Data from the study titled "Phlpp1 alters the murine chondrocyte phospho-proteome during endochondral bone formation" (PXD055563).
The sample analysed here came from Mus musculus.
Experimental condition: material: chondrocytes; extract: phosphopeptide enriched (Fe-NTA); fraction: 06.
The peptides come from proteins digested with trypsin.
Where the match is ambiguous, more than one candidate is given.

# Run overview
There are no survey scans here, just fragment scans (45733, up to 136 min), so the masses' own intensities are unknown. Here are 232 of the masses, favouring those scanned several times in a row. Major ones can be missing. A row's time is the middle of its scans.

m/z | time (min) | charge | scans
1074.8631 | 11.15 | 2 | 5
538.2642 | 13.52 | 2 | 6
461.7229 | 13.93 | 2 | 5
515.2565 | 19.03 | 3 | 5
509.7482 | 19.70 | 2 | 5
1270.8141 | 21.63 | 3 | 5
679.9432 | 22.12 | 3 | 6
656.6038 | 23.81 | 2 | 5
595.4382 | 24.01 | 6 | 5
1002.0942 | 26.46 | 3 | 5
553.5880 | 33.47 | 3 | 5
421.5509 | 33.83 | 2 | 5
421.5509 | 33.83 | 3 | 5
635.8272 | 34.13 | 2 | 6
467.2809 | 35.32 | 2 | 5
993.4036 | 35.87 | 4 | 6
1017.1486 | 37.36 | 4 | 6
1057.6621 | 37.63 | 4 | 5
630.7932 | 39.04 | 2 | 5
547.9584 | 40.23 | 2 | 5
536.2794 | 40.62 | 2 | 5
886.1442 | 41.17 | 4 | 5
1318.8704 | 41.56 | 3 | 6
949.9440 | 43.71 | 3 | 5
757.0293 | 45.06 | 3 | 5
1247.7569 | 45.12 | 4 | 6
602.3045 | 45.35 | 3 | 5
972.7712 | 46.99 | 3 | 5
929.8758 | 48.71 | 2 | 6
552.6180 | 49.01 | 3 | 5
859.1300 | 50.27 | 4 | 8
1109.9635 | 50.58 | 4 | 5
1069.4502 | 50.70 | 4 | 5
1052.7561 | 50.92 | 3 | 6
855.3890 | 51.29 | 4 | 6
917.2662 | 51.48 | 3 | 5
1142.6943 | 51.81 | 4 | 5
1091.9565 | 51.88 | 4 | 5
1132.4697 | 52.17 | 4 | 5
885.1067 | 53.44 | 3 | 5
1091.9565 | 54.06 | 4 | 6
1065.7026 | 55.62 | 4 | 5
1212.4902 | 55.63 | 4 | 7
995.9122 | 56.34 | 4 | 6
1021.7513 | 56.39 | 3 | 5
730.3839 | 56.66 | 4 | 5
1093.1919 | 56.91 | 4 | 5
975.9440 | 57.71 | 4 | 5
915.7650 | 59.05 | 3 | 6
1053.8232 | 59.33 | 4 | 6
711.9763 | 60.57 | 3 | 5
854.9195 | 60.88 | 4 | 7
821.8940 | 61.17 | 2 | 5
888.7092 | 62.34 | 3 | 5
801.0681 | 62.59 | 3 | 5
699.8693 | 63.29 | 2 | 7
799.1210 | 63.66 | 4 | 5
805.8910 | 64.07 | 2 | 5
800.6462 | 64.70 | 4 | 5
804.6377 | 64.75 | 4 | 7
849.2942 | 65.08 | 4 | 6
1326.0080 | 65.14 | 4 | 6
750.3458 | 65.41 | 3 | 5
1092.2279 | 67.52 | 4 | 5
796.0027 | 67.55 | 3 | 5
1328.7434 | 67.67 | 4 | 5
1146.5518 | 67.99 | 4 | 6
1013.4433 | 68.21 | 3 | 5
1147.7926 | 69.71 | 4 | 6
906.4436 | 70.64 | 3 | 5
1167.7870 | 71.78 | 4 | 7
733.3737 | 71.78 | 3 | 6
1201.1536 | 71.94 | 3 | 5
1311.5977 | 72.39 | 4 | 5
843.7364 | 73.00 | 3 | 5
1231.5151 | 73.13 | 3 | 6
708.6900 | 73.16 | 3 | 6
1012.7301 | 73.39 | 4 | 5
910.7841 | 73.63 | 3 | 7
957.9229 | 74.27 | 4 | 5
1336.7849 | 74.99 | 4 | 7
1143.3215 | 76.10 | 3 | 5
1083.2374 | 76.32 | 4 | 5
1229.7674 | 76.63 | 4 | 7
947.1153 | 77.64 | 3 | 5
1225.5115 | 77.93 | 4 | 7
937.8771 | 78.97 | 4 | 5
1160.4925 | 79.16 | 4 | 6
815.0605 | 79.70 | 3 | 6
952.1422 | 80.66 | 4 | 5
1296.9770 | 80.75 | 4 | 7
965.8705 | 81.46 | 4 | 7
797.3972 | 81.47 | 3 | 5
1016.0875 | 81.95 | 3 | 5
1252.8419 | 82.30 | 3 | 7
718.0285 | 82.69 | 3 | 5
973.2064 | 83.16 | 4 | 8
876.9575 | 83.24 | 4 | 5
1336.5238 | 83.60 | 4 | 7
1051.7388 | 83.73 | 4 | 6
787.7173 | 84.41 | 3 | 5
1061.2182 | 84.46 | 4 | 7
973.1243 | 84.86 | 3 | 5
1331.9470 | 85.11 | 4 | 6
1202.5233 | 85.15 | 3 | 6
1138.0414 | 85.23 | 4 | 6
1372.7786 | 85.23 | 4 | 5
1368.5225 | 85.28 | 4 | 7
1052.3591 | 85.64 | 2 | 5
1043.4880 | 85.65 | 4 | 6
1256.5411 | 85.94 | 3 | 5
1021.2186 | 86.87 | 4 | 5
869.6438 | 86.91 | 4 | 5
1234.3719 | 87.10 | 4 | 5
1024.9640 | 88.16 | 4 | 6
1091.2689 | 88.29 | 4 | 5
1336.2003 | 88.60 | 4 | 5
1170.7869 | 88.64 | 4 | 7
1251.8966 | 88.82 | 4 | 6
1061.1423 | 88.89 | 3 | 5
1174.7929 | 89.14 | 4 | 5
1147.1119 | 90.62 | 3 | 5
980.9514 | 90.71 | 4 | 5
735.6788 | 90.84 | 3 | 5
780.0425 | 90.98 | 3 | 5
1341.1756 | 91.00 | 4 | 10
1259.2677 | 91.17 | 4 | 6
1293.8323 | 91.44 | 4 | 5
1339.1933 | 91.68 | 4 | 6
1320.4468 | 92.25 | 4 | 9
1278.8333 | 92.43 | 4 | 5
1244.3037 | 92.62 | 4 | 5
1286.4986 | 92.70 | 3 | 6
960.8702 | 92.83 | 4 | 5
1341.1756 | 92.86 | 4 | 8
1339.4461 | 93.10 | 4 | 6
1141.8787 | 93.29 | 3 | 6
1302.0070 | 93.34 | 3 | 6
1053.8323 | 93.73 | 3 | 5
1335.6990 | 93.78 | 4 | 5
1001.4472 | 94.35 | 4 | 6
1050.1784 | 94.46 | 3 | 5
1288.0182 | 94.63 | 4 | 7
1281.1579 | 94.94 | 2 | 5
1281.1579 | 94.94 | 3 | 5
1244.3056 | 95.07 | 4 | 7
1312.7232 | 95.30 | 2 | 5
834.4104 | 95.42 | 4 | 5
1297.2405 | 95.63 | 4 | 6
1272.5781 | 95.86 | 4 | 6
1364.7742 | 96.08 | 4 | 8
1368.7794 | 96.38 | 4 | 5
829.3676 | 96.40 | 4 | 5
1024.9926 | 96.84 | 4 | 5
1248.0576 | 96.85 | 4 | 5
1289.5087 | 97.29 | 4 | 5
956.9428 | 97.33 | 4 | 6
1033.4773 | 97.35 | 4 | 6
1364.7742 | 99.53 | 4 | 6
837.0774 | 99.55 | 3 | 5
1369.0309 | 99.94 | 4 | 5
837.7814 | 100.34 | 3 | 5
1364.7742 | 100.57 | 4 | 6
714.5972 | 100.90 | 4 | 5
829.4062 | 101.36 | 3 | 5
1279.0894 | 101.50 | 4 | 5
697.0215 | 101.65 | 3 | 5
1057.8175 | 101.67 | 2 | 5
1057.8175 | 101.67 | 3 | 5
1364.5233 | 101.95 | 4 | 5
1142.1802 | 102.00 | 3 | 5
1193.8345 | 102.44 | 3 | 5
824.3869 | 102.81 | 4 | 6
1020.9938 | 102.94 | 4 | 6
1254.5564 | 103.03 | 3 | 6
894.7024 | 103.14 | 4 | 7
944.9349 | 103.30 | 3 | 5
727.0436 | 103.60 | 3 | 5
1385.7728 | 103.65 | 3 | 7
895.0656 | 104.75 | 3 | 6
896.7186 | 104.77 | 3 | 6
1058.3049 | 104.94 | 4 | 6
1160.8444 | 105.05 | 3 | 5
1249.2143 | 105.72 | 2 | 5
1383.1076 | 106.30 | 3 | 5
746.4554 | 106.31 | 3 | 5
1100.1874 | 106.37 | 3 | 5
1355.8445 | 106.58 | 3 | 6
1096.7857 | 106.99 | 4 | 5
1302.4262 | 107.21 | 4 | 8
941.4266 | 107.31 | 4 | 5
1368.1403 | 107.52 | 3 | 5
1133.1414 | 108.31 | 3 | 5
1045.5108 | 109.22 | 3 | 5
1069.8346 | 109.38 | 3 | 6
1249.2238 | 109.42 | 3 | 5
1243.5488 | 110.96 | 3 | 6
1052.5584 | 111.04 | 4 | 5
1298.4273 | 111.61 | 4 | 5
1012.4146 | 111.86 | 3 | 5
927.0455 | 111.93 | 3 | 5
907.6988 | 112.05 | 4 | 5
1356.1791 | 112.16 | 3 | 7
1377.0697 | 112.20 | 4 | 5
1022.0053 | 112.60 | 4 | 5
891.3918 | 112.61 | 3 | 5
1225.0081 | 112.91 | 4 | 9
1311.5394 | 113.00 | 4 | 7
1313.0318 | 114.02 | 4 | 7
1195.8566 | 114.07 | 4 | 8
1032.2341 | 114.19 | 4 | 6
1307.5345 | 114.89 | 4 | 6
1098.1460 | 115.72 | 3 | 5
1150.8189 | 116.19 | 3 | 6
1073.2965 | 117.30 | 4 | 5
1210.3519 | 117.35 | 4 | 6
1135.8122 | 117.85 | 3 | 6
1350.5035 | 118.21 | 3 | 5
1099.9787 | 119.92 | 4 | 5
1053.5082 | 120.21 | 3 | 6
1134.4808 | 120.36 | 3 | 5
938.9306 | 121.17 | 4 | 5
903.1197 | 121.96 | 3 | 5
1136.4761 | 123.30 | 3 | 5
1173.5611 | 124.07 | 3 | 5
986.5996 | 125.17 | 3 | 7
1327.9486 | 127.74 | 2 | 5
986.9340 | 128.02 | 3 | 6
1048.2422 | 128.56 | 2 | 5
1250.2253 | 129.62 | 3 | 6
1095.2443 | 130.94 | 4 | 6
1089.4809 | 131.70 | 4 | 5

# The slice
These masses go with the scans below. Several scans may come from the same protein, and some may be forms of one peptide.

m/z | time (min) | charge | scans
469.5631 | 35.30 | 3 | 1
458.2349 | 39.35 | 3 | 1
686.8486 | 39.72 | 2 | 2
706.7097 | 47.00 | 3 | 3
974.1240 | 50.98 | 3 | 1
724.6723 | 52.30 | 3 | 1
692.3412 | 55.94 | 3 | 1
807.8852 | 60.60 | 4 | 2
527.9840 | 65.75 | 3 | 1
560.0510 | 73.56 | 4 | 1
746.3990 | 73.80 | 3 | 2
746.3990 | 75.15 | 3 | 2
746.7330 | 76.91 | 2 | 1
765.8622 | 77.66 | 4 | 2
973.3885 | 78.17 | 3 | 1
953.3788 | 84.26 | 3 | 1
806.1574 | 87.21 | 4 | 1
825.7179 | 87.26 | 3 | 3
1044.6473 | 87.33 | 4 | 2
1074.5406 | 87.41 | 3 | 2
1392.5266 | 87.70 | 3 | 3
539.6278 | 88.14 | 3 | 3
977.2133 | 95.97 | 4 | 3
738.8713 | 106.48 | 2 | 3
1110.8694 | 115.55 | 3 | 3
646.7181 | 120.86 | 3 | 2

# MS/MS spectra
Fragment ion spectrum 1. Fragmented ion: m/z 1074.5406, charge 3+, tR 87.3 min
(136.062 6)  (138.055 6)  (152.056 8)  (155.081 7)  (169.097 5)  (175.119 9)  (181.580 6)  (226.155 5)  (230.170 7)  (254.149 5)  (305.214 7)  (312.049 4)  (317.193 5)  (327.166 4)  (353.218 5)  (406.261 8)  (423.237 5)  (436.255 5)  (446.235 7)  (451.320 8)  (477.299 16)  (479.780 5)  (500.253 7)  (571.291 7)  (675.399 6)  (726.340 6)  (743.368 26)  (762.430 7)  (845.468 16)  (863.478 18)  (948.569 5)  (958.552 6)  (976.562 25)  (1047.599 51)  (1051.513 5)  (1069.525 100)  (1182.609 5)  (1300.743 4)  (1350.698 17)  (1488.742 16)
Annotated peaks: 175.119 is y1 +R, 317.193 is y3 +AA, 446.235 is y4 +E, 743.368 is y7 +PAE, 1069.525 is y10 +PTQ, 1182.609 is y11 +L, 1350.698 is y13 +PA, 406.261 is b1 +[TMTpro]-T, 477.299 is b2 +A, 675.399 is b4 +PT, 762.430 is b5 +S, 863.478 is b6 +T, 976.562 is b7 +I, 1047.599 is b8 +A, 1300.743 is b11 +PGV, 726.340 is y7-NH3, 1051.513 is y10-H2O, 845.468 is b6-H2O, 958.552 is b7-H2O, 948.569 is a7, 155.081 is internal PG, 169.097 is internal AP, 254.149 is internal PGV, 327.166 is internal PTQ, 353.218 is internal PGVV, 500.253 is internal PGVVM[Oxidation], 571.291 is internal PGVVM[Oxidation]A, 305.214 is whole tag
Leading candidate: [TMTpro]-TAPTSTIAPGVVM[Oxidation]ASS[Phospho]PALPTQPAEEAAR
Posterior probability: 85%
Next best: [TMTpro]-TAPTSTIAPGVVM[Oxidation]AS[Phospho]SPALPTQPAEEAAR [15%]
Source protein: Cyclic AMP-responsive element-binding protein 1 (Creb1, Q01147)

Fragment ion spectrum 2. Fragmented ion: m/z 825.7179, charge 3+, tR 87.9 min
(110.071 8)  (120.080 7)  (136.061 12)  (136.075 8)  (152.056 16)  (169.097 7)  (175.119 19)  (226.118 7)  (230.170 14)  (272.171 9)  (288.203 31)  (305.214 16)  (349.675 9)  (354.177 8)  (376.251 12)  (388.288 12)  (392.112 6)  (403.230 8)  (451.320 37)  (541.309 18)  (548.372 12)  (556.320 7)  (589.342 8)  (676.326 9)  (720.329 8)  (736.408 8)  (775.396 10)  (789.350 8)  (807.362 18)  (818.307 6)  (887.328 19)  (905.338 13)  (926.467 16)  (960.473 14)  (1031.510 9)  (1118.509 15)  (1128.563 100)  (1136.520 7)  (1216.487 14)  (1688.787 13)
Annotated peaks: 175.119 is y1 +R, 288.203 is y2 +L, 403.230 is y3 +D, 676.326 is y6 +ASD, 775.396 is y7 +V, 960.473 is y9 +GQ, 1031.510 is y10 +A, 1128.563 is y11 +P, 376.251 is b1 +[TMTpro]-A, 818.307 is b4 +C[Carbamidomethyl]S[Phospho]D, 905.338 is b5 +S, 720.329 is b4-H3PO4, 807.362 is b5-H3PO4, 887.328 is b5-H2O, 1136.520 is b8-H3PO4, 1216.487 is b8-H2O, 169.097 is internal PA, 226.118 is internal PAG, 354.177 is internal PAGQ, 305.214 is whole tag
Leading candidate: [TMTpro]-AC[Carbamidomethyl]S[Phospho]DSLESIPAGQVASDDLR
Posterior probability: 99%
Source protein: Nischarin (Nisch, Q80TM9)

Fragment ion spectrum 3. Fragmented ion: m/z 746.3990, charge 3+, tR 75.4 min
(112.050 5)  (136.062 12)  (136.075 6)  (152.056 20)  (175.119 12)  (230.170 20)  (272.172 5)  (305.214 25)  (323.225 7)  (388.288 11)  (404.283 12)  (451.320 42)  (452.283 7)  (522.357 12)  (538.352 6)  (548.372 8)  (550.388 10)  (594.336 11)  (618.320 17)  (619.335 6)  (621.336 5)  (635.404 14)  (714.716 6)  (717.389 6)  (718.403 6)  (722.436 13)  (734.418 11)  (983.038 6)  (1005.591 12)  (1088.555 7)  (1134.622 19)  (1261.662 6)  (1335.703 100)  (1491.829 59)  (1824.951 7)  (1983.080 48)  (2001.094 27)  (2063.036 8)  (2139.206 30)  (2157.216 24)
Annotated peaks: 451.320 is y1 +K[TMTpro], 538.352 is y2 +S, 635.404 is y3 +P, 722.436 is y4 +S, 1005.591 is y7 +PSV, 452.283 is b1 +[TMTpro]-F, 1134.622 is b7-H3PO4, 305.214 is whole tag
Leading candidate: [TMTpro]-FLEQSRS[Phospho]PSVSPSK[TMTpro]
Posterior probability: 70%
Next best: [TMTpro]-FLEQS[Phospho]RSPSVSPSK[TMTpro] [15%]
Source protein: Syndetin (Vps50, Q8CI71)

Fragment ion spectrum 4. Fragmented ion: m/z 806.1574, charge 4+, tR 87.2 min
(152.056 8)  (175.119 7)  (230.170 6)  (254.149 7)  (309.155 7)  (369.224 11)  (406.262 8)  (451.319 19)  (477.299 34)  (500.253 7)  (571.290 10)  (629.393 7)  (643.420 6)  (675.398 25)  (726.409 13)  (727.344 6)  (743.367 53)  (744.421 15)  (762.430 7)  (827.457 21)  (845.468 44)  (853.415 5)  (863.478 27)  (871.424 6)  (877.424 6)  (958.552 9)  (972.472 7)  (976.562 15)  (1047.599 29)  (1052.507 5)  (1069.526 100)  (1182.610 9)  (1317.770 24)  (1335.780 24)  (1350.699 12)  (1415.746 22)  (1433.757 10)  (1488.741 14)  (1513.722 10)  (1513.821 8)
Same neutral mass as scan 1, in a different charge state and at about the same time. Shared peaks include scan 1's b6, b7, b8, y1, y7, y10, y11 and y13.
Annotated peaks: 175.119 is y1 +R, 743.367 is y7, 871.424 is y8 +Q, 972.472 is y9 +T, 1069.526 is y10 +P, 1182.610 is y11 +L, 1350.699 is y13 +PA, 406.262 is b1 +[TMTpro]-T, 477.299 is b2 +A, 675.398 is b4 +PT, 762.430 is b5 +S, 863.478 is b6 +T, 976.562 is b7 +I, 1047.599 is b8 +A, 853.415 is y8-H2O, 1052.507 is y10-NH3, 744.421 is b5-H2O, 845.468 is b6-H2O, 958.552 is b7-H2O, 254.149 is internal PGV, 500.253 is internal PGVVM[Oxidation], 571.290 is internal PGVVM[Oxidation]A
Leading candidate: [TMTpro]-TAPTSTIAPGVVM[Oxidation]ASS[Phospho]PALPTQPAEEAAR
Posterior probability: 80%
Next best: [TMTpro]-TAPTSTIAPGVVM[Oxidation]AS[Phospho]SPALPTQPAEEAAR [20%]
Source protein: Cyclic AMP-responsive element-binding protein 1 (Creb1, Q01147)

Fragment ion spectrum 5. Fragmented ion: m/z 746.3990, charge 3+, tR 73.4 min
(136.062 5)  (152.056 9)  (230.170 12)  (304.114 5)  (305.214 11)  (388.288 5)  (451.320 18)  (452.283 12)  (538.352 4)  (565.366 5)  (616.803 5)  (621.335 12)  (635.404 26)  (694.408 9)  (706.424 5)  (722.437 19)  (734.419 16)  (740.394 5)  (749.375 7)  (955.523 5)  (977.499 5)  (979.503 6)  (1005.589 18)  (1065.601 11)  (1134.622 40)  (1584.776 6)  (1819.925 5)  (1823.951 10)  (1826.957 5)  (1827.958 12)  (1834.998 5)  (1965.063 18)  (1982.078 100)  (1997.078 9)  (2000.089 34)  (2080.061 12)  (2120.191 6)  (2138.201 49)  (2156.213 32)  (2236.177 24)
Annotated peaks: 451.320 is y1 +K[TMTpro], 538.352 is y2 +S, 635.404 is y3 +P, 722.437 is y4 +S, 1005.589 is y7 +PSV, 452.283 is b1 +[TMTpro]-F, 565.366 is b2 +L, 694.408 is b3 +E, 1065.601 is b6 +QSR, 616.803 is b7 2+ +S[Phospho], 1134.622 is b7-H3PO4, 749.375 is b10-H2O 2+, 1584.776 is b11-H2O, 740.394 is parent-H2O 3+, 305.214 is whole tag
Leading candidate: [TMTpro]-FLEQSRS[Phospho]PSVSPSK[TMTpro]
Posterior probability: 98%
Source protein: Syndetin (Vps50, Q8CI71)

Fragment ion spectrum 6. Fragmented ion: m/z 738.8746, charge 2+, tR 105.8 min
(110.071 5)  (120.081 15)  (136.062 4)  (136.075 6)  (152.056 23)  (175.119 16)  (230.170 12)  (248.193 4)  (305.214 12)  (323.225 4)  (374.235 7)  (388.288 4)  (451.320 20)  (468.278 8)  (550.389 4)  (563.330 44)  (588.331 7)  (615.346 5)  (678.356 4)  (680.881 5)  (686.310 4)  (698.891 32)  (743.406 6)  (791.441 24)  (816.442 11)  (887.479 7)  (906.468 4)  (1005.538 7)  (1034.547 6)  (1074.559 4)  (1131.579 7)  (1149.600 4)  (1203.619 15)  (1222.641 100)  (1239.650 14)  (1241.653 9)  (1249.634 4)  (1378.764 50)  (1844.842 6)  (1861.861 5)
Annotated peaks: 175.119 is y1 +R, 563.330 is y5, 678.356 is y6 +D, 791.441 is y7 +L, 906.468 is y8 +D, 1005.538 is y9 +V, 686.310 is b3 +[TMTpro]-S[Phospho]VD, 588.331 is b3-H3PO4, 816.442 is b5-H3PO4, 887.479 is b6-H3PO4, 1034.547 is b7-H3PO4, 120.081 is immonium F, 305.214 is whole tag
Leading candidate: [TMTpro]-S[Phospho]VDLDAFVAR
Posterior probability: 99%
Source protein: CD2-associated protein (Cd2ap, Q9JLQ0)

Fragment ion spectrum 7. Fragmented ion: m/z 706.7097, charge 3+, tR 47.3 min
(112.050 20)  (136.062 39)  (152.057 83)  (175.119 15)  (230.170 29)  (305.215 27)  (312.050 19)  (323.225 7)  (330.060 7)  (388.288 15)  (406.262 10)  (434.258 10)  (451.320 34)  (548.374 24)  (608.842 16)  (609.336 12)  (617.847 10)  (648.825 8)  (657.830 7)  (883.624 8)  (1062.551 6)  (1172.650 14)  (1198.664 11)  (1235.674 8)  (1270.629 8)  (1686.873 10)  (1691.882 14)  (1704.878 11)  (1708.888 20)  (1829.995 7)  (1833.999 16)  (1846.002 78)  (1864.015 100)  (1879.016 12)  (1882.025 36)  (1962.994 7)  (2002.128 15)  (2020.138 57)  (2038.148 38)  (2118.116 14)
Annotated peaks: 451.320 is y1 +K[TMTpro], 883.624 is y2 +K[TMTpro], 406.262 is b1 +[TMTpro]-T, 2118.116 is parent, 305.215 is whole tag
Leading candidate: [TMTpro]-TS[Phospho]SSETEEK[TMTpro]K[TMTpro]
Posterior probability: 50%
Next best: [TMTpro]-TSS[Phospho]SETEEK[TMTpro]K[TMTpro] [25%]; [TMTpro]-TSSS[Phospho]ETEEK[TMTpro]K[TMTpro] [15%]
Source protein: CD2-associated protein (Cd2ap, Q9JLQ0)

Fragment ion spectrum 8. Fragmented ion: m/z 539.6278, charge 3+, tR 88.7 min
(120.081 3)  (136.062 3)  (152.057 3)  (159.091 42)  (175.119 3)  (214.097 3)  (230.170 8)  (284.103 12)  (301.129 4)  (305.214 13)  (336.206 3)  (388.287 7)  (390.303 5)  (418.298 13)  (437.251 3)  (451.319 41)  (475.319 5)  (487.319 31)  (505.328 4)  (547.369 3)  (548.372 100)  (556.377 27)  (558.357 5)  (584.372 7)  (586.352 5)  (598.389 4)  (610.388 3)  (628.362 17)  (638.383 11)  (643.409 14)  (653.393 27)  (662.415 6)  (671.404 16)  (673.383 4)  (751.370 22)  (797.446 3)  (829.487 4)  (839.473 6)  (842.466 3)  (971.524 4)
Annotated peaks: 451.319 is y1 +K[TMTpro], 548.372 is y2 +P, 662.415 is y3 +N, 418.298 is b1 +[TMTpro]-L, 487.319 is b2-H3PO4, 584.372 is b3-H3PO4, 671.404 is b4-H3PO4, 751.370 is b4-H2O, 971.524 is b6-H3PO4, 390.303 is a1, 301.129 is internal WN, 159.091 is immonium W, 305.214 is whole tag
Leading candidate: [TMTpro]-LS[Phospho]PSWNPK[TMTpro]
Posterior probability: 80%
Next best: [TMTpro]-LSPS[Phospho]WNPK[TMTpro] [15%]
Source protein: Autophagy-related protein 2 homolog B (Atg2b, Q80XK6)

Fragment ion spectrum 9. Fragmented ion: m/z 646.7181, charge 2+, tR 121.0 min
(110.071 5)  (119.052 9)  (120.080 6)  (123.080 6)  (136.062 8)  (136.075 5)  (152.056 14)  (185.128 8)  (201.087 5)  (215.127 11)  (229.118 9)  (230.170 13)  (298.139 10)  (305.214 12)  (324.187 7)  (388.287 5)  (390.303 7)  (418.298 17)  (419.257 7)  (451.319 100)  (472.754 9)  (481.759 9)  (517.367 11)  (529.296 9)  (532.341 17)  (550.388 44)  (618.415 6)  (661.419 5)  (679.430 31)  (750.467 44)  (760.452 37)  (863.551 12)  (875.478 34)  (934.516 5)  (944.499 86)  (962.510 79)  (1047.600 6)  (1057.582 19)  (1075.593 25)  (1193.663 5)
Annotated peaks: none made
Leading candidate: no confident match
Part of the spectrum fits: [TMTpro]-NLDLDSIIAEVK[TMTpro] (3+), giving 451.319 is y1, 532.341 is b2, 550.388 is y2, 679.430 is y3, 750.467 is y4, 760.452 is b4, 863.551 is y5, 875.478 is b5, 962.510 is b6, 1075.593 is b7

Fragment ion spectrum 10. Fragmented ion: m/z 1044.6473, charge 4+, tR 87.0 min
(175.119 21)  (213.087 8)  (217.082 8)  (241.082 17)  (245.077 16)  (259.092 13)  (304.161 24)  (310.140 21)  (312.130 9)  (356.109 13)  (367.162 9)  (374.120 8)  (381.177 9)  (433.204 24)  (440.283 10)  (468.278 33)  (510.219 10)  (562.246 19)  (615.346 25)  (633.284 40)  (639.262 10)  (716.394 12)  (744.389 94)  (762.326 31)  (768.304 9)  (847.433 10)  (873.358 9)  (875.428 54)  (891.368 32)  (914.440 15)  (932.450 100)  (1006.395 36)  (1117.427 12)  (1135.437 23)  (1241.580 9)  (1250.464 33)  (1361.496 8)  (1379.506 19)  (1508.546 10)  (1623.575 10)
Annotated peaks: 175.119 is y1 +R, 304.161 is y2 +E, 433.204 is y3 +E, 562.246 is y4 +E, 633.284 is y5 +A, 762.326 is y6 +E, 891.368 is y7 +E, 1006.395 is y8 +D, 1135.437 is y9 +E, 1250.464 is y10 +D, 1379.506 is y11 +E, 1508.546 is y12 +E, 1623.575 is y13 +D, 468.278 is b1 +[TMTpro]-Y, 615.346 is b2 +F, 744.389 is b3 +E, 875.428 is b4 +M, 932.450 is b5 +G, 1241.580 is b8 +PPD, 873.358 is y7-H2O, 1117.427 is y9-H2O, 1361.496 is y11-H2O, 914.440 is b5-H2O, 440.283 is a1, 716.394 is a3, 847.433 is a4, 213.087 is internal PD, 217.082 is internal ED-CO, 241.082 is internal EE-H2O, 245.077 is internal ED, 259.092 is internal EE, 310.140 is internal PPD, 356.109 is internal EED-H2O, 367.162 is internal GPPD, 374.120 is internal EED, 381.177 is internal PPDA, 510.219 is internal PPDAE, 639.262 is internal PPDAEE
Leading candidate: [TMTpro]-YFEMGPPDAEEEEGS[Phospho]GQGEEDEEDEDEEAEEER
Posterior probability: 99%
Source protein: Nischarin (Nisch, Q80TM9)

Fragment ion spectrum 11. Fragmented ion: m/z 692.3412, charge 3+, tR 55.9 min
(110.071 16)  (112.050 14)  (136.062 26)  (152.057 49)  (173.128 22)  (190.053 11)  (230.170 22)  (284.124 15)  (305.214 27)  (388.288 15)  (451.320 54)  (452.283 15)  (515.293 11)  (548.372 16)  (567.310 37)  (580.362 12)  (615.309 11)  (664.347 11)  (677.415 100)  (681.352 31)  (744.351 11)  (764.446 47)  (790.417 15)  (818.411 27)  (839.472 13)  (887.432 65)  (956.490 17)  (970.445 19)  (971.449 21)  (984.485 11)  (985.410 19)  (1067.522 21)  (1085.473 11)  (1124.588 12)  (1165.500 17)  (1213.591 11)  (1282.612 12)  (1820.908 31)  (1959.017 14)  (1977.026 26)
Annotated peaks: 451.320 is y1 +K[TMTpro], 580.362 is y2 +E, 677.415 is y3 +P, 764.446 is y4 +S, 452.283 is b1 +[TMTpro]-F, 567.310 is b2 +N[Deamidated], 681.352 is b4 +GG, 818.411 is b5 +H, 985.410 is b6 +S[Phospho], 887.432 is b6-H3PO4, 984.485 is b7-H3PO4, 1165.500 is b8-H2O, 1213.591 is b9-H3PO4, 790.417 is a5, 110.071 is immonium H, 305.214 is whole tag
Leading candidate: [TMTpro]-FN[Deamidated]GGHS[Phospho]PTQSPEK[TMTpro]
Posterior probability: 50%
Source protein: CD2-associated protein (Cd2ap, Q9JLQ0), if the peptide is right

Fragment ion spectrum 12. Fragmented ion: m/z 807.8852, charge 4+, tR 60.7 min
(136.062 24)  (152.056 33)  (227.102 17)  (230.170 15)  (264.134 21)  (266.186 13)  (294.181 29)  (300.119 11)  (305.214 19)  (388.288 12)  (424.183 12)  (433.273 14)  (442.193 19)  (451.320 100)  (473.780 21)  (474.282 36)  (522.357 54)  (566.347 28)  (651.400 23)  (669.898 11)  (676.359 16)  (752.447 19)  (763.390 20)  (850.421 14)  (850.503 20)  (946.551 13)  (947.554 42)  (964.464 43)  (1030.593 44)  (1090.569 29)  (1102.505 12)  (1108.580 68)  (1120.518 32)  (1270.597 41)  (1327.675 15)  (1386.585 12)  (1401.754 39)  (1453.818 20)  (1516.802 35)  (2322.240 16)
Annotated peaks: 451.320 is y1 +K[TMTpro], 522.357 is y2 +A, 651.400 is y3 +E, 752.447 is y4 +T, 1108.580 is y8, 1401.754 is y11 +PPV, 433.273 is b1 +[TMTpro]-Q, 676.359 is b3 +EN, 763.390 is b4 +S, 850.421 is b5 +S, 964.464 is b6 +N, 1386.585 is b10, 1090.569 is y8-H2O, 1120.518 is b8-H3PO4, 227.102 is internal PE, 294.181 is internal PPV, 300.119 is internal PSD, 442.193 is internal PETN, 305.214 is whole tag
Leading candidate: [TMTpro]-QENSSNSS[Phospho]PAPETNPPVPSDGTEAK[TMTpro]
Posterior probability: 75%
Next best: [TMTpro]-QENSSNS[Phospho]SPAPETNPPVPSDGTEAK[TMTpro] [25%]
Source protein: B-cell CLL/lymphoma 7 protein family member A (Bcl7a, Q9CXE2)

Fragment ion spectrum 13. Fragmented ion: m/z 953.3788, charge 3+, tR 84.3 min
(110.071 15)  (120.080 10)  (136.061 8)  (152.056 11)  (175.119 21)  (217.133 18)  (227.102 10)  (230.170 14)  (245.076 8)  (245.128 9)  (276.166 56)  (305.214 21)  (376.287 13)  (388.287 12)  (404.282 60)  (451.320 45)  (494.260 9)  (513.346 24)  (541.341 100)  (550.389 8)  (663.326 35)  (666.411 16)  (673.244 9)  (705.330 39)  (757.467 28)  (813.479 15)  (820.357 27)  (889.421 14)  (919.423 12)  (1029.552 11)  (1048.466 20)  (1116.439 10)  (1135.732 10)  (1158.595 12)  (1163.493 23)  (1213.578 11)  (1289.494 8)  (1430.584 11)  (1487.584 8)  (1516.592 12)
Annotated peaks: 175.119 is y1 +R, 276.166 is y2 +T, 705.330 is y5 +WQD, 820.357 is y6 +D, 919.423 is y7 +V, 1048.466 is y8 +E, 1163.493 is y9 +D, 404.282 is b1 +[TMTpro]-V, 541.341 is b2 +H, 1213.578 is b8-H3PO4, 376.287 is a1, 513.346 is a2, 217.133 is internal PF-CO, 245.076 is internal ED, 245.128 is internal PF, 110.071 is immonium H, 120.080 is immonium F, 305.214 is whole tag
Leading candidate: [TMTpro]-VHPFEDS[Phospho]DSS[Phospho]EDEVDWQDTR isolated at M+1
Posterior probability: 40%
Next best: [TMTpro]-VHPFEDS[Phospho]DS[Phospho]SEDEVDWQDTR isolated at M+1 [40%]; [TMTpro]-VHPFEDSDS[Phospho]S[Phospho]EDEVDWQDTR isolated at M+1 [20%]
Source protein: Serine/threonine-protein kinase RIO3 (Riok3, Q9DBU3)

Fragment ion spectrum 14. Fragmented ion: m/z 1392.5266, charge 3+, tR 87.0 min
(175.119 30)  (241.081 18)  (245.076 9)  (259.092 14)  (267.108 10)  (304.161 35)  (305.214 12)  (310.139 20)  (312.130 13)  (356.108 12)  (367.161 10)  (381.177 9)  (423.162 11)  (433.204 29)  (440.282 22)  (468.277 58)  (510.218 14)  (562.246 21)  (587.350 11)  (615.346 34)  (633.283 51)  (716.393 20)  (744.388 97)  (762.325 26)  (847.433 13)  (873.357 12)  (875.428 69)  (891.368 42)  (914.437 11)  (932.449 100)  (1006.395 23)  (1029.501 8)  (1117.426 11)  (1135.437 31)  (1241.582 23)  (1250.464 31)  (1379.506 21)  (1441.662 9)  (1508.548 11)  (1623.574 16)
Same neutral mass as scan 10, in a different charge state and at about the same time. Recurring here: scan 10's y6, y7, y8, y9, y10, y11, y12 and y13.
Annotated peaks: 175.119 is y1 +R, 304.161 is y2 +E, 433.204 is y3 +E, 562.246 is y4 +E, 633.283 is y5 +A, 762.325 is y6 +E, 891.368 is y7 +E, 1006.395 is y8 +D, 1135.437 is y9 +E, 1250.464 is y10 +D, 1379.506 is y11 +E, 1508.548 is y12 +E, 1623.574 is y13 +D, 468.277 is b1 +[TMTpro]-Y, 615.346 is b2 +F, 744.388 is b3 +E, 875.428 is b4 +M, 932.449 is b5 +G, 1029.501 is b6 +P, 1241.582 is b8 +PD, 1441.662 is b10 +AE, 873.357 is y7-H2O, 1117.426 is y9-H2O, 914.437 is b5-H2O, 440.282 is a1, 587.350 is a2, 716.393 is a3, 847.433 is a4, 241.081 is internal EE-H2O, 245.076 is internal ED, 259.092 is internal EE, 310.139 is internal PPD, 367.161 is internal GPPD, 381.177 is internal PPDA, 510.218 is internal PPDAE, 305.214 is whole tag
Leading candidate: [TMTpro]-YFEMGPPDAEEEEGS[Phospho]GQGEEDEEDEDEEAEEER
Posterior probability: 99%
Source protein: Nischarin (Nisch, Q80TM9)

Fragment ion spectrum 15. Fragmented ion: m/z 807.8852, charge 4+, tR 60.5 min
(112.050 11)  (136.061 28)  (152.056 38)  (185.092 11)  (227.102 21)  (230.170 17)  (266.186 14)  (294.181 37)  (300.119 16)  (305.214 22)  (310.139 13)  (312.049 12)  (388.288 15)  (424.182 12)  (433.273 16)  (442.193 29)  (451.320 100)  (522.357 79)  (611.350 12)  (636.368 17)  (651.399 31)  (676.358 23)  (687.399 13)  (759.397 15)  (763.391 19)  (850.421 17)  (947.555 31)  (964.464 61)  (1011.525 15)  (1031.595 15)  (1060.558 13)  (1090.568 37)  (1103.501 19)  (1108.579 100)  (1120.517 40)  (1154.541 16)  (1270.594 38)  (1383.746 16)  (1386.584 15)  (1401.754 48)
Annotated peaks: 451.320 is y1 +K[TMTpro], 522.357 is y2 +A, 651.399 is y3 +E, 1011.525 is y7, 1108.579 is y8 +P, 1401.754 is y11 +PPV, 433.273 is b1 +[TMTpro]-Q, 676.358 is b3 +EN, 763.391 is b4 +S, 850.421 is b5 +S, 964.464 is b6 +N, 1386.584 is b10, 1090.568 is y8-H2O, 1383.746 is y11-H2O, 1120.517 is b8-H3PO4, 185.092 is internal PS, 227.102 is internal PE, 294.181 is internal PPV, 300.119 is internal PSD, 442.193 is internal PETN, 305.214 is whole tag
Leading candidate: [TMTpro]-QENSSNSS[Phospho]PAPETNPPVPSDGTEAK[TMTpro]
Posterior probability: 75%
Next best: [TMTpro]-QENSSNS[Phospho]SPAPETNPPVPSDGTEAK[TMTpro] [20%]
Source protein: B-cell CLL/lymphoma 7 protein family member A (Bcl7a, Q9CXE2)

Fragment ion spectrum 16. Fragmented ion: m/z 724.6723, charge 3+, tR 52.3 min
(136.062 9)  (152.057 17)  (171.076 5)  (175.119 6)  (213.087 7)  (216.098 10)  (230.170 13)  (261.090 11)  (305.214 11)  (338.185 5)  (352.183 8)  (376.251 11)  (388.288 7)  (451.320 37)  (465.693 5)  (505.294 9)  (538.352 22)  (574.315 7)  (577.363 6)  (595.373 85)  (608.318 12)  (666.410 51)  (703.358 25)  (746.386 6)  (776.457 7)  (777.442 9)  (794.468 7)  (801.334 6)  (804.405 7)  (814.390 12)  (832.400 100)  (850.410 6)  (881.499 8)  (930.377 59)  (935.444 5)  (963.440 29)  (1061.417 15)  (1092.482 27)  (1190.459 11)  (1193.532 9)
Annotated peaks: 451.320 is y1 +K[TMTpro], 538.352 is y2 +S, 595.373 is y3 +G, 666.410 is y4 +A, 794.468 is y5 +Q, 881.499 is y6 +S, 376.251 is b1 +[TMTpro]-A, 505.294 is b2 +E, 801.334 is b4 +S[Phospho]E, 930.377 is b5 +E, 1061.417 is b6 +M, 1190.459 is b7 +E, 577.363 is y3-H2O, 776.457 is y5-H2O, 777.442 is y5-NH3, 574.315 is b3-H3PO4, 703.358 is b4-H3PO4, 832.400 is b5-H3PO4, 963.440 is b6-H3PO4, 1092.482 is b7-H3PO4, 1193.532 is b8-H3PO4, 216.098 is internal SQ, 261.090 is internal EM, 305.214 is whole tag
Leading candidate: [TMTpro]-AES[Phospho]EEMETSQAGSK[TMTpro]
Posterior probability: 99%
Source protein: Heat shock 70 kDa protein 4 (Hspa4, Q61316)

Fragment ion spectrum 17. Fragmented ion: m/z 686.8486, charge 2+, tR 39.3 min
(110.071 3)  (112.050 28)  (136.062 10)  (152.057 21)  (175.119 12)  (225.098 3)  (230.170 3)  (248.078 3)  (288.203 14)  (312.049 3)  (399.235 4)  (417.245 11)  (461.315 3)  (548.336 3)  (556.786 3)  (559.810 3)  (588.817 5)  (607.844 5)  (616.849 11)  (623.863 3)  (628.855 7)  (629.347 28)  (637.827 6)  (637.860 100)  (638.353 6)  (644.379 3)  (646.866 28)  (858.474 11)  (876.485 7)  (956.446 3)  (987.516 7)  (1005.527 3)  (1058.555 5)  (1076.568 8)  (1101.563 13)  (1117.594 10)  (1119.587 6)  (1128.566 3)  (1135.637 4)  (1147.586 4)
Annotated peaks: 175.119 is y1 +R, 288.203 is y2 +L, 417.245 is y3 +E, 461.315 is b1 +[TMTpro]-R, 956.446 is b5, 399.235 is y3-H2O, 644.379 is b3-H3PO4, 858.474 is b5-H3PO4, 987.516 is b6-H3PO4, 637.860 is parent-H3PO4 2+
Leading candidate: [TMTpro]-RNS[Phospho]VDELR
Posterior probability: 99%
Source protein: CD2-associated protein (Cd2ap, Q9JLQ0)

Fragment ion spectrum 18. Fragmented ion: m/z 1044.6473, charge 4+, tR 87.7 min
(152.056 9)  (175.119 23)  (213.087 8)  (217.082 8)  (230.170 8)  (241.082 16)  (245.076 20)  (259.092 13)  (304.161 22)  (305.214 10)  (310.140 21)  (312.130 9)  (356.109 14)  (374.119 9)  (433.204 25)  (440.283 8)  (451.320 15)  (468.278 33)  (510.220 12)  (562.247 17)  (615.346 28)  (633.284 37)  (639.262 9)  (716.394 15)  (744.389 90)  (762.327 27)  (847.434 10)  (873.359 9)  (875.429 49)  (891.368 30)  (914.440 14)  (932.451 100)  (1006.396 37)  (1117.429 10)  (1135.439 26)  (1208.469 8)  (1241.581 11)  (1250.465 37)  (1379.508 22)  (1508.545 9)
Same precursor as scan 10. Recurring here: that scan's y5, y6, y7, y8, y9, y10, y11 and y12.
Annotated peaks: 175.119 is y1 +R, 304.161 is y2 +E, 433.204 is y3 +E, 562.247 is y4 +E, 633.284 is y5 +A, 762.327 is y6 +E, 891.368 is y7 +E, 1006.396 is y8 +D, 1135.439 is y9 +E, 1250.465 is y10 +D, 1379.508 is y11 +E, 1508.545 is y12 +E, 468.278 is b1 +[TMTpro]-Y, 615.346 is b2 +F, 744.389 is b3 +E, 875.429 is b4 +M, 932.451 is b5 +G, 1241.581 is b8 +PPD, 873.359 is y7-H2O, 1117.429 is y9-H2O, 914.440 is b5-H2O, 440.283 is a1, 716.394 is a3, 847.434 is a4, 213.087 is internal PD, 217.082 is internal ED-CO, 241.082 is internal EE-H2O, 245.076 is internal ED, 259.092 is internal EE, 310.140 is internal PPD, 356.109 is internal EED-H2O, 374.119 is internal EED, 510.220 is internal PPDAE, 639.262 is internal PPDAEE, 305.214 is whole tag
Leading candidate: [TMTpro]-YFEMGPPDAEEEEGS[Phospho]GQGEEDEEDEDEEAEEER
Posterior probability: 99%
Source protein: Nischarin (Nisch, Q80TM9)

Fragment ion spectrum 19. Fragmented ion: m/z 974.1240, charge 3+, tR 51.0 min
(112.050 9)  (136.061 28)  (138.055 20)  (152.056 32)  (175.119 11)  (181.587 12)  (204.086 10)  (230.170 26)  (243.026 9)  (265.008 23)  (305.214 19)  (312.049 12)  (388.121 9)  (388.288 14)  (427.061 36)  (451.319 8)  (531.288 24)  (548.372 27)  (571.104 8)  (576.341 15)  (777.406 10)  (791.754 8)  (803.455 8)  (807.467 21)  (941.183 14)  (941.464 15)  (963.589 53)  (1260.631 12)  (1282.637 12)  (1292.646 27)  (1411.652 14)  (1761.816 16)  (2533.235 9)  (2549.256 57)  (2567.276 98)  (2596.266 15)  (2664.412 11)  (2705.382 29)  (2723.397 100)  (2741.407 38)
Annotated peaks: 175.119 is y1 +R, 531.288 is y5, 963.589 is y6 +K[TMTpro], 777.406 is y12 2+, 576.341 is b2 +[TMTpro]-RD, 941.464 is parent-H3PO4 3+, 305.214 is whole tag
Leading candidate: [TMTpro]-RDS[Phospho]S[Phospho]ESQLASTESDK[TMTpro]PTTGR
Posterior probability: 15%
Next best: [TMTpro]-RDSS[Phospho]ES[Phospho]QLASTESDK[TMTpro]PTTGR [15%]; [TMTpro]-RDS[Phospho]SES[Phospho]QLASTESDK[TMTpro]PTTGR [15%]; [TMTpro]-RDSS[Phospho]ESQLASTES[Phospho]DK[TMTpro]PTTGR [5%]
Source protein: Protein ARK2N (Ark2n, Q8BH50), if the peptide is right

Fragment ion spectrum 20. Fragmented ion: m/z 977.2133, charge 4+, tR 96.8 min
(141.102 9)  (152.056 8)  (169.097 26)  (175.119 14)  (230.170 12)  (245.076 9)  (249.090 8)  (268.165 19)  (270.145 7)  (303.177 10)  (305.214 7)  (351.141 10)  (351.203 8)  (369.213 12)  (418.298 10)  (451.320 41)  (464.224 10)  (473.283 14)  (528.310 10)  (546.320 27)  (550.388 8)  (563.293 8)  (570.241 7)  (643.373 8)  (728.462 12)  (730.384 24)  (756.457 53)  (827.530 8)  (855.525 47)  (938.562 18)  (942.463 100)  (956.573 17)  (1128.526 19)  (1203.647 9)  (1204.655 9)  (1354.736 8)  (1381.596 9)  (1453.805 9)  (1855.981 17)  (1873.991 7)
Annotated peaks: 175.119 is y1 +R, 303.177 is y2 +Q, 473.283 is y4 +AV, 730.384 is y6 +QE, 942.463 is y8 +PD, 1128.526 is y10 +GE, 546.320 is b3 +[TMTpro]-GPS, 643.373 is b4 +P, 756.457 is b5 +L, 855.525 is b6 +V, 956.573 is b7 +T, 528.310 is b3-H2O, 938.562 is b7-H2O, 1354.736 is b11-H3PO4, 1453.805 is b12-H3PO4, 1855.981 is b16-CH4SO, 728.462 is a5, 827.530 is a6, 141.102 is internal PA-CO, 169.097 is internal PA, 245.076 is internal DE, 249.090 is internal TM[Oxidation], 268.165 is internal PAV, 369.213 is internal PAVT, 570.241 is internal PVDEE, 305.214 is whole tag
Leading candidate: [TMTpro]-GPSPLVTM[Oxidation]T[Phospho]PAVPAVTPVDEESSDGEPDQEAVQR
Posterior probability: 60%
Next best: [TMTpro]-GPSPLVTM[Oxidation]TPAVPAVT[Phospho]PVDEESSDGEPDQEAVQR [15%]; [TMTpro]-GPSPLVTM[Oxidation]TPAVPAVTPVDEES[Phospho]SDGEPDQEAVQR [5%]; [TMTpro]-GPSPLVTM[Oxidation]TPAVPAVTPVDEESS[Phospho]DGEPDQEAVQR [5%]
Source protein: Serine/threonine-protein kinase SIK3 (Sik3, Q6P4S6)

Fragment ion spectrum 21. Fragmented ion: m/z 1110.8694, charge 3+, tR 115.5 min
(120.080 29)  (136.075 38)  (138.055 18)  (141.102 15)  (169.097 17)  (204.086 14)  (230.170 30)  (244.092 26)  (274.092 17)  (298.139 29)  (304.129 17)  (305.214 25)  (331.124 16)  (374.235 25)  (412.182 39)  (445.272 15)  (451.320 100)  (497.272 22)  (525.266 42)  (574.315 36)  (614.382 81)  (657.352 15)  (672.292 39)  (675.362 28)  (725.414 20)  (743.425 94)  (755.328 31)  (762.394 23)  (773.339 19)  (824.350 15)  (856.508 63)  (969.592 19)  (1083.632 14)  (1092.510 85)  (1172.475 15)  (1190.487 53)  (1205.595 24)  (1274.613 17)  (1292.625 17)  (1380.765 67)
Annotated peaks: 451.320 is y1 +K[TMTpro], 614.382 is y2 +Y, 743.425 is y3 +E, 856.508 is y4 +I, 969.592 is y5 +L, 1083.632 is y6 +N, 1380.765 is y9 +PAE, 1190.487 is b8, 725.414 is y3-H2O, 1172.475 is b8-H2O, 141.102 is internal PA-CO, 169.097 is internal PA, 244.092 is internal QD, 298.139 is internal PAE, 331.124 is internal SQD, 412.182 is internal PAEN, 525.266 is internal PAENL, 120.080 is immonium F, 136.075 is immonium Y, 305.214 is whole tag
Leading candidate: [TMTpro]-SC[Trioxidation]ETSSQDLSFSYYPAENLIEYK[TMTpro]
Posterior probability: 40%
Source protein: PHD finger protein 10 (Phf10, Q9D8M7), if the peptide is right

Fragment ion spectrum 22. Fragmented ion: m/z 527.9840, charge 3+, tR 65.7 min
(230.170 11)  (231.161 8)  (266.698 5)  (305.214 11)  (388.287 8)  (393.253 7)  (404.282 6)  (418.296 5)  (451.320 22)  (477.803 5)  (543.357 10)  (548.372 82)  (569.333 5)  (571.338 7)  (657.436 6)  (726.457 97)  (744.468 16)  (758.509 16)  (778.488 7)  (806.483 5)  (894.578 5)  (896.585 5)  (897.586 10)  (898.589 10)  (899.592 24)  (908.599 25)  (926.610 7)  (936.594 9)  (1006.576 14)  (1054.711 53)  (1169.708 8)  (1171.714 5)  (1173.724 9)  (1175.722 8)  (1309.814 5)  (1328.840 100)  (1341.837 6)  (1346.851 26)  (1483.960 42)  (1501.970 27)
Annotated peaks: 451.320 is y1 +K[TMTpro], 548.372 is y2 +P, 758.509 is y4 +PL, 231.161 is b1 2+ +[TMTpro]-R, 657.436 is b3 +VP, 543.357 is b2-NH3, 726.457 is b4-H3PO4, 936.594 is b6-H3PO4, 305.214 is whole tag
Leading candidate: [TMTpro]-RVPS[Phospho]PLPK[TMTpro]
Posterior probability: 99%
Source protein: Ubiquitin-associated domain-containing protein 1 (Ubac1, Q8VDI7)

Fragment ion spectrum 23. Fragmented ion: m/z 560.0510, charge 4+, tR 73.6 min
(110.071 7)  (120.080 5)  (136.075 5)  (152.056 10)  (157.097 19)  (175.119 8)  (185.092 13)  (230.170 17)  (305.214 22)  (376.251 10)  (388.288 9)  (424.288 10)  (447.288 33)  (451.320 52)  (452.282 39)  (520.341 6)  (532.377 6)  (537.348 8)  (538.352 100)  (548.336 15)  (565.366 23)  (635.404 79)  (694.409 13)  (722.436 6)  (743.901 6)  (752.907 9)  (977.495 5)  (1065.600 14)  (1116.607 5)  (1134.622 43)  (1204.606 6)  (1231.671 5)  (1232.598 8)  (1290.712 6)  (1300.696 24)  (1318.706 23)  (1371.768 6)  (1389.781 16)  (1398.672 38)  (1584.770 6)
Same neutral mass as scan 5, in a different charge state and at about the same time. Recurring here: that scan's b1, b2, b3, b6, y1, y2, y3 and y4.
Annotated peaks: 451.320 is y1 +K[TMTpro], 538.352 is y2 +S, 635.404 is y3 +P, 722.436 is y4 +S, 452.282 is b1 +[TMTpro]-F, 565.366 is b2 +L, 694.409 is b3 +E, 1065.600 is b6 +QSR, 1232.598 is b7 +S[Phospho], 520.341 is y2-H2O, 1134.622 is b7-H3PO4, 1231.671 is b8-H3PO4, 1318.706 is b9-H3PO4, 1398.672 is b9-H2O, 1584.770 is b11-H2O, 752.907 is b11-H3PO4 2+, 424.288 is a1, 1204.606 is a7, 157.097 is internal PS-CO, 185.092 is internal PS, 120.080 is immonium F, 305.214 is whole tag
Leading candidate: [TMTpro]-FLEQSRS[Phospho]PSVSPSK[TMTpro]
Posterior probability: 85%
Next best: [TMTpro]-FLEQS[Phospho]RSPSVSPSK[TMTpro] [10%]
Source protein: Syndetin (Vps50, Q8CI71)

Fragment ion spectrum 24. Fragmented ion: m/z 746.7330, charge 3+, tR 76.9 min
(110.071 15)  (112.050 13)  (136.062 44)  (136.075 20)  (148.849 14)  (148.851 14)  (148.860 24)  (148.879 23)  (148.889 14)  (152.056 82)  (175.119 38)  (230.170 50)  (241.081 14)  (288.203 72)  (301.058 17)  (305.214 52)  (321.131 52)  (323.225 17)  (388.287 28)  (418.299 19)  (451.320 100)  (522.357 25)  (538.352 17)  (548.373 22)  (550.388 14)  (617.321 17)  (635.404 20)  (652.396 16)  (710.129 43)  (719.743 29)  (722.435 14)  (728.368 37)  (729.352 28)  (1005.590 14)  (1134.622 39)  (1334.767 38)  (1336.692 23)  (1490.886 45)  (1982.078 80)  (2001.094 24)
Annotated peaks: 451.320 is y1 +K[TMTpro], 538.352 is y2 +S, 635.404 is y3 +P, 722.435 is y4 +S, 1005.590 is y7 +PSV, 1134.622 is b7-H3PO4, 305.214 is whole tag
Leading candidate: [TMTpro]-FLEQSRS[Phospho]PSVSPSK[TMTpro] isolated at M+1
Posterior probability: 30%
Next best: [TMTpro]-AHYSHTMPMRSPSK[TMTpro] [10%]; [TMTpro]-FLEQS[Phospho]RSPSVSPSK[TMTpro] isolated at M+1 [10%]
Source protein: Syndetin (Vps50, Q8CI71), if the peptide is right

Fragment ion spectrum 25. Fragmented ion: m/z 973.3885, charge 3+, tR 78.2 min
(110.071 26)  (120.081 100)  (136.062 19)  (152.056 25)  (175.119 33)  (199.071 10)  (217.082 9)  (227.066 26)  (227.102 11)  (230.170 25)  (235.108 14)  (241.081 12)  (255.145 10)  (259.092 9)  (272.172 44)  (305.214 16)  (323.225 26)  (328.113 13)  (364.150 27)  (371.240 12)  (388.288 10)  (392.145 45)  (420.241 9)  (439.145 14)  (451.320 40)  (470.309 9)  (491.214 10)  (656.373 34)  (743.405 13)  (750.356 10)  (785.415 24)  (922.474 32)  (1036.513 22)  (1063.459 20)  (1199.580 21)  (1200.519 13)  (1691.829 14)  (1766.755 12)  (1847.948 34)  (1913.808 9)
Annotated peaks: 175.119 is y1 +R, 272.172 is y2 +P, 371.240 is y3 +V, 470.309 is y4 +V, 656.373 is y6 +GE, 785.415 is y7 +E, 922.474 is y8 +H, 1036.513 is y9 +N, 1199.580 is y10 +Y, 392.145 is b3 +[Acetyl]-SDF, 491.214 is b4 +V, 255.145 is y2-NH3, 1913.808 is y16-H3PO4, 227.066 is b2-H2O, 217.082 is a2, 364.150 is a3, 241.081 is internal EE-H2O, 259.092 is internal EE, 110.071 is immonium H, 120.081 is immonium F
Leading candidate: [Acetyl]-SDFVESEAEES[Phospho]EEEYNHEGEVVPR
Posterior probability: 55%
Next best: [Acetyl]-SDFVES[Phospho]EAEESEEEYNHEGEVVPR [45%]
Source protein: Transcription elongation factor SPT6 (Supt6h, Q62383)

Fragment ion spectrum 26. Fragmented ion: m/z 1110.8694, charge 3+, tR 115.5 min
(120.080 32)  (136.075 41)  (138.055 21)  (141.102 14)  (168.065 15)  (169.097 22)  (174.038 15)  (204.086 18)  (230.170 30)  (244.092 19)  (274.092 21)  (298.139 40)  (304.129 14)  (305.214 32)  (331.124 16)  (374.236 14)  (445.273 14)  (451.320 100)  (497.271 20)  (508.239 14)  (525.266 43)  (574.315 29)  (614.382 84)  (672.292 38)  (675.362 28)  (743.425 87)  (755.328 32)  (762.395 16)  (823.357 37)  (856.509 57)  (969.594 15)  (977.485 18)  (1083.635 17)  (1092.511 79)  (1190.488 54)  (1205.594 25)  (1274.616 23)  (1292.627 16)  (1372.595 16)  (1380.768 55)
Annotated peaks: 451.320 is y1 +K[TMTpro], 614.382 is y2 +Y, 743.425 is y3 +E, 856.509 is y4 +I, 969.594 is y5 +L, 1083.635 is y6 +N, 1380.768 is y9 +PAE, 1190.488 is b8, 1372.595 is b10-H2O, 141.102 is internal PA-CO, 169.097 is internal PA, 244.092 is internal QD, 298.139 is internal PAE, 331.124 is internal SQD, 525.266 is internal PAENL, 120.080 is immonium F, 136.075 is immonium Y, 305.214 is whole tag
Leading candidate: [TMTpro]-SC[Trioxidation]ETSSQDLSFSYYPAENLIEYK[TMTpro]
Posterior probability: 40%
Source protein: PHD finger protein 10 (Phf10, Q9D8M7), if the peptide is right

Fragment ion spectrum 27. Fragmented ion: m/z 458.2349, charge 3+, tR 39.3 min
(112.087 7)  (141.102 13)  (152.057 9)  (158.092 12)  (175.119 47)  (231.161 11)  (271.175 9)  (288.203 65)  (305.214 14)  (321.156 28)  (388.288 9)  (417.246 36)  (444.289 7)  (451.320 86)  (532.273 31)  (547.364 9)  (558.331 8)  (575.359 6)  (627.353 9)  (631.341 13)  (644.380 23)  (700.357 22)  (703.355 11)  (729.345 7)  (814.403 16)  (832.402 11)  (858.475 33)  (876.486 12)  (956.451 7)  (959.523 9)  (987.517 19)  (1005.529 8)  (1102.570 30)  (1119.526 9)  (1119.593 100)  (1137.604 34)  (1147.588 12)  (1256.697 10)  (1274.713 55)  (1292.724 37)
The same neutral mass as scan 17, at another charge and at about the same time. The peaks in common include that scan's b5, y1, y2 and y3.
Annotated peaks: 175.119 is y1 +R, 288.203 is y2 +L, 417.246 is y3 +E, 532.273 is y4 +D, 631.341 is y5 +V, 231.161 is b1 2+ +[TMTpro]-R, 575.359 is b2 +N, 956.451 is b5 +S[Phospho]VD, 158.092 is y1-NH3, 271.175 is y2-NH3, 700.357 is y6-H3PO4, 814.403 is y7-H3PO4, 558.331 is b2-NH3, 644.380 is b3-H3PO4, 858.475 is b5-H3PO4, 987.517 is b6-H3PO4, 547.364 is a2, 112.087 is immonium R-NH3, 305.214 is whole tag
Leading candidate: [TMTpro]-RNS[Phospho]VDELR
Posterior probability: 99%
Source protein: CD2-associated protein (Cd2ap, Q9JLQ0)

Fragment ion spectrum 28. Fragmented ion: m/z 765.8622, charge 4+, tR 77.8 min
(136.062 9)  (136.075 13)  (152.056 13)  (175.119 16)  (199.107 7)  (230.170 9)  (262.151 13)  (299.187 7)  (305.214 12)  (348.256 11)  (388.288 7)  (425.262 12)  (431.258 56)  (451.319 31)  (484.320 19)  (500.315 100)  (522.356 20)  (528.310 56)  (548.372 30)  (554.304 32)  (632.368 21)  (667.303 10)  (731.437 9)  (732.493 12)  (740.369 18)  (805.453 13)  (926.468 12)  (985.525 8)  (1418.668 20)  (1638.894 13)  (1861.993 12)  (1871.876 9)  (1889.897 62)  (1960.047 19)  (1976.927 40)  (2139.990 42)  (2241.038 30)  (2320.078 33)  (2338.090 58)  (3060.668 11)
Annotated peaks: 175.119 is y1 +R, 425.262 is y3 +HL, 554.304 is y4 +E, 740.369 is y6 +AD, 926.468 is y8 +SV, 1418.668 is y12, 1889.897 is y16, 1976.927 is y17 +S, 2139.990 is y18 +Y, 2241.038 is y19 +T, 2338.090 is y20 +P, 1871.876 is y16-H2O, 2320.078 is y20-H2O, 431.258 is b2-H3PO4, 528.310 is b3-H3PO4, 199.107 is internal PT, 136.075 is immonium Y, 305.214 is whole tag
Leading candidate: [TMTpro]-GS[Phospho]PPPTYSPSMRPTYMSVADEHLR
Posterior probability: 99%
Source protein: Protein tweety homolog 2 (Ttyh2, Q3TH73)

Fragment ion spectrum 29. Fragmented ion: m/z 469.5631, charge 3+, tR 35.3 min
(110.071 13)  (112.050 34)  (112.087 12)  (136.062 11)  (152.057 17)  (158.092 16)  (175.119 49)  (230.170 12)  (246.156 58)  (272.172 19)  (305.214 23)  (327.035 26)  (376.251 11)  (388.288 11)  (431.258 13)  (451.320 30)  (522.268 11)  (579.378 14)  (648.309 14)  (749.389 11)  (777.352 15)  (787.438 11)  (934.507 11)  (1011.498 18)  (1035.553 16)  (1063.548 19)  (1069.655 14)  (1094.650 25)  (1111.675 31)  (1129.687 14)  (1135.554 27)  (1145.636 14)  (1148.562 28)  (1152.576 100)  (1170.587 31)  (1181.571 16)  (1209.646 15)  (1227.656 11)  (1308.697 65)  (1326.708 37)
Annotated peaks: 175.119 is y1 +R, 246.156 is y2 +A, 522.268 is y4 +FE, 376.251 is b1 +[TMTpro]-A, 158.092 is y1-NH3, 648.309 is y6-H3PO4, 777.352 is y7-H3PO4, 787.438 is b5-H3PO4, 934.507 is b6-H3PO4, 1063.548 is b7-H3PO4, 112.087 is immonium R-NH3, 305.214 is whole tag
Leading candidate: [TMTpro]-AREGS[Phospho]FEAR
Posterior probability: 99%
Source protein: 1-phosphatidylinositol 4,5-bisphosphate phosphodiesterase gamma-1 (Plcg1, Q62077)

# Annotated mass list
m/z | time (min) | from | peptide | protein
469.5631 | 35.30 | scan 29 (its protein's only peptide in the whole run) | [TMTpro]-AREGS[Phospho]FEAR | Plcg1 (rests on one peptide)
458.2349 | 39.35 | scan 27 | [TMTpro]-RNS[Phospho]VDELR | Cd2ap
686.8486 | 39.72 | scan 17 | [TMTpro]-RNS[Phospho]VDELR | Cd2ap
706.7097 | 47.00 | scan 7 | [TMTpro]-TS[Phospho]SSETEEK[TMTpro]K[TMTpro] (site uncertain) | Cd2ap
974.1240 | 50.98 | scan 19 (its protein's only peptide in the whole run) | [TMTpro]-RDS[Phospho]S[Phospho]ESQLASTESDK[TMTpro]PTTGR (only a guess) | Ark2n, if the peptide is right (rests on one peptide)
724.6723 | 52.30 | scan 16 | [TMTpro]-AES[Phospho]EEMETSQAGSK[TMTpro] | Hspa4
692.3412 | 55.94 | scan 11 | [TMTpro]-FN[Deamidated]GGHS[Phospho]PTQSPEK[TMTpro] (only a guess) | Cd2ap, if the peptide is right
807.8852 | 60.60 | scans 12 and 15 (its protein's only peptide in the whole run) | [TMTpro]-QENSSNSS[Phospho]PAPETNPPVPSDGTEAK[TMTpro] (site uncertain) | Bcl7a (rests on one peptide)
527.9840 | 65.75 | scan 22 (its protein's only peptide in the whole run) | [TMTpro]-RVPS[Phospho]PLPK[TMTpro] | Ubac1 (rests on one peptide)
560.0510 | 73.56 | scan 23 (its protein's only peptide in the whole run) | [TMTpro]-FLEQSRS[Phospho]PSVSPSK[TMTpro] (site uncertain) | Vps50 (rests on one peptide)
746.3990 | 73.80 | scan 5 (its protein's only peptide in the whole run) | [TMTpro]-FLEQSRS[Phospho]PSVSPSK[TMTpro] | Vps50 (rests on one peptide)
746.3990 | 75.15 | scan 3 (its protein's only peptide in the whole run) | [TMTpro]-FLEQSRS[Phospho]PSVSPSK[TMTpro] (site uncertain) | Vps50 (rests on one peptide)
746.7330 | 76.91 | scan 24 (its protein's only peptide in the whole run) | [TMTpro]-FLEQSRS[Phospho]PSVSPSK[TMTpro] isolated at M+1 (only a guess) | Vps50, if the peptide is right (rests on one peptide)
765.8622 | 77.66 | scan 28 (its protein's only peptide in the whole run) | [TMTpro]-GS[Phospho]PPPTYSPSMRPTYMSVADEHLR | Ttyh2 (rests on one peptide)
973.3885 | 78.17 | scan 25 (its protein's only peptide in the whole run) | [Acetyl]-SDFVESEAEES[Phospho]EEEYNHEGEVVPR (site uncertain) | Supt6h (rests on one peptide)
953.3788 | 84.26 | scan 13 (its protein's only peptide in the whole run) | [TMTpro]-VHPFEDS[Phospho]DSS[Phospho]EDEVDWQDTR isolated at M+1 (site uncertain) | Riok3 (rests on one peptide)
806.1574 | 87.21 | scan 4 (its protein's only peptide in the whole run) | [TMTpro]-TAPTSTIAPGVVM[Oxidation]ASS[Phospho]PALPTQPAEEAAR (site uncertain) | Creb1 (rests on one peptide)
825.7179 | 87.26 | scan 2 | [TMTpro]-AC[Carbamidomethyl]S[Phospho]DSLESIPAGQVASDDLR | Nisch
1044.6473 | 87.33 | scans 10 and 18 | [TMTpro]-YFEMGPPDAEEEEGS[Phospho]GQGEEDEEDEDEEAEEER | Nisch
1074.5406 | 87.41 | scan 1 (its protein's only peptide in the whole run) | [TMTpro]-TAPTSTIAPGVVM[Oxidation]ASS[Phospho]PALPTQPAEEAAR (site uncertain) | Creb1 (rests on one peptide)
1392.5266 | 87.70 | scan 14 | [TMTpro]-YFEMGPPDAEEEEGS[Phospho]GQGEEDEEDEDEEAEEER | Nisch
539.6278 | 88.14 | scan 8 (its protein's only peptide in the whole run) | [TMTpro]-LS[Phospho]PSWNPK[TMTpro] (site uncertain) | Atg2b (rests on one peptide)
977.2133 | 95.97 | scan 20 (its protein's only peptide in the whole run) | [TMTpro]-GPSPLVTM[Oxidation]T[Phospho]PAVPAVTPVDEESSDGEPDQEAVQR (site uncertain) | Sik3 (rests on one peptide)
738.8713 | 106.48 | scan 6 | [TMTpro]-S[Phospho]VDLDAFVAR | Cd2ap
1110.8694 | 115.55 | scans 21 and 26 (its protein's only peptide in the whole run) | [TMTpro]-SC[Trioxidation]ETSSQDLSFSYYPAENLIEYK[TMTpro] (only a guess) | Phf10, if the peptide is right (rests on one peptide)
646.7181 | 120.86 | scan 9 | unlabelled | -

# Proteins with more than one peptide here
- Scans 2, 10, 14 and 18: 2 peptides of Nischarin (Nisch, Q80TM9). These scans cover residues 541-560 and 655-687 of its 1593 residues.
- Scans 6, 7, 17 and 27: 3 peptides of CD2-associated protein (Cd2ap, Q9JLQ0). These scans cover residues 231-240, 458-467 and 578-585 of its 637 residues. Scan 11 may belong here too.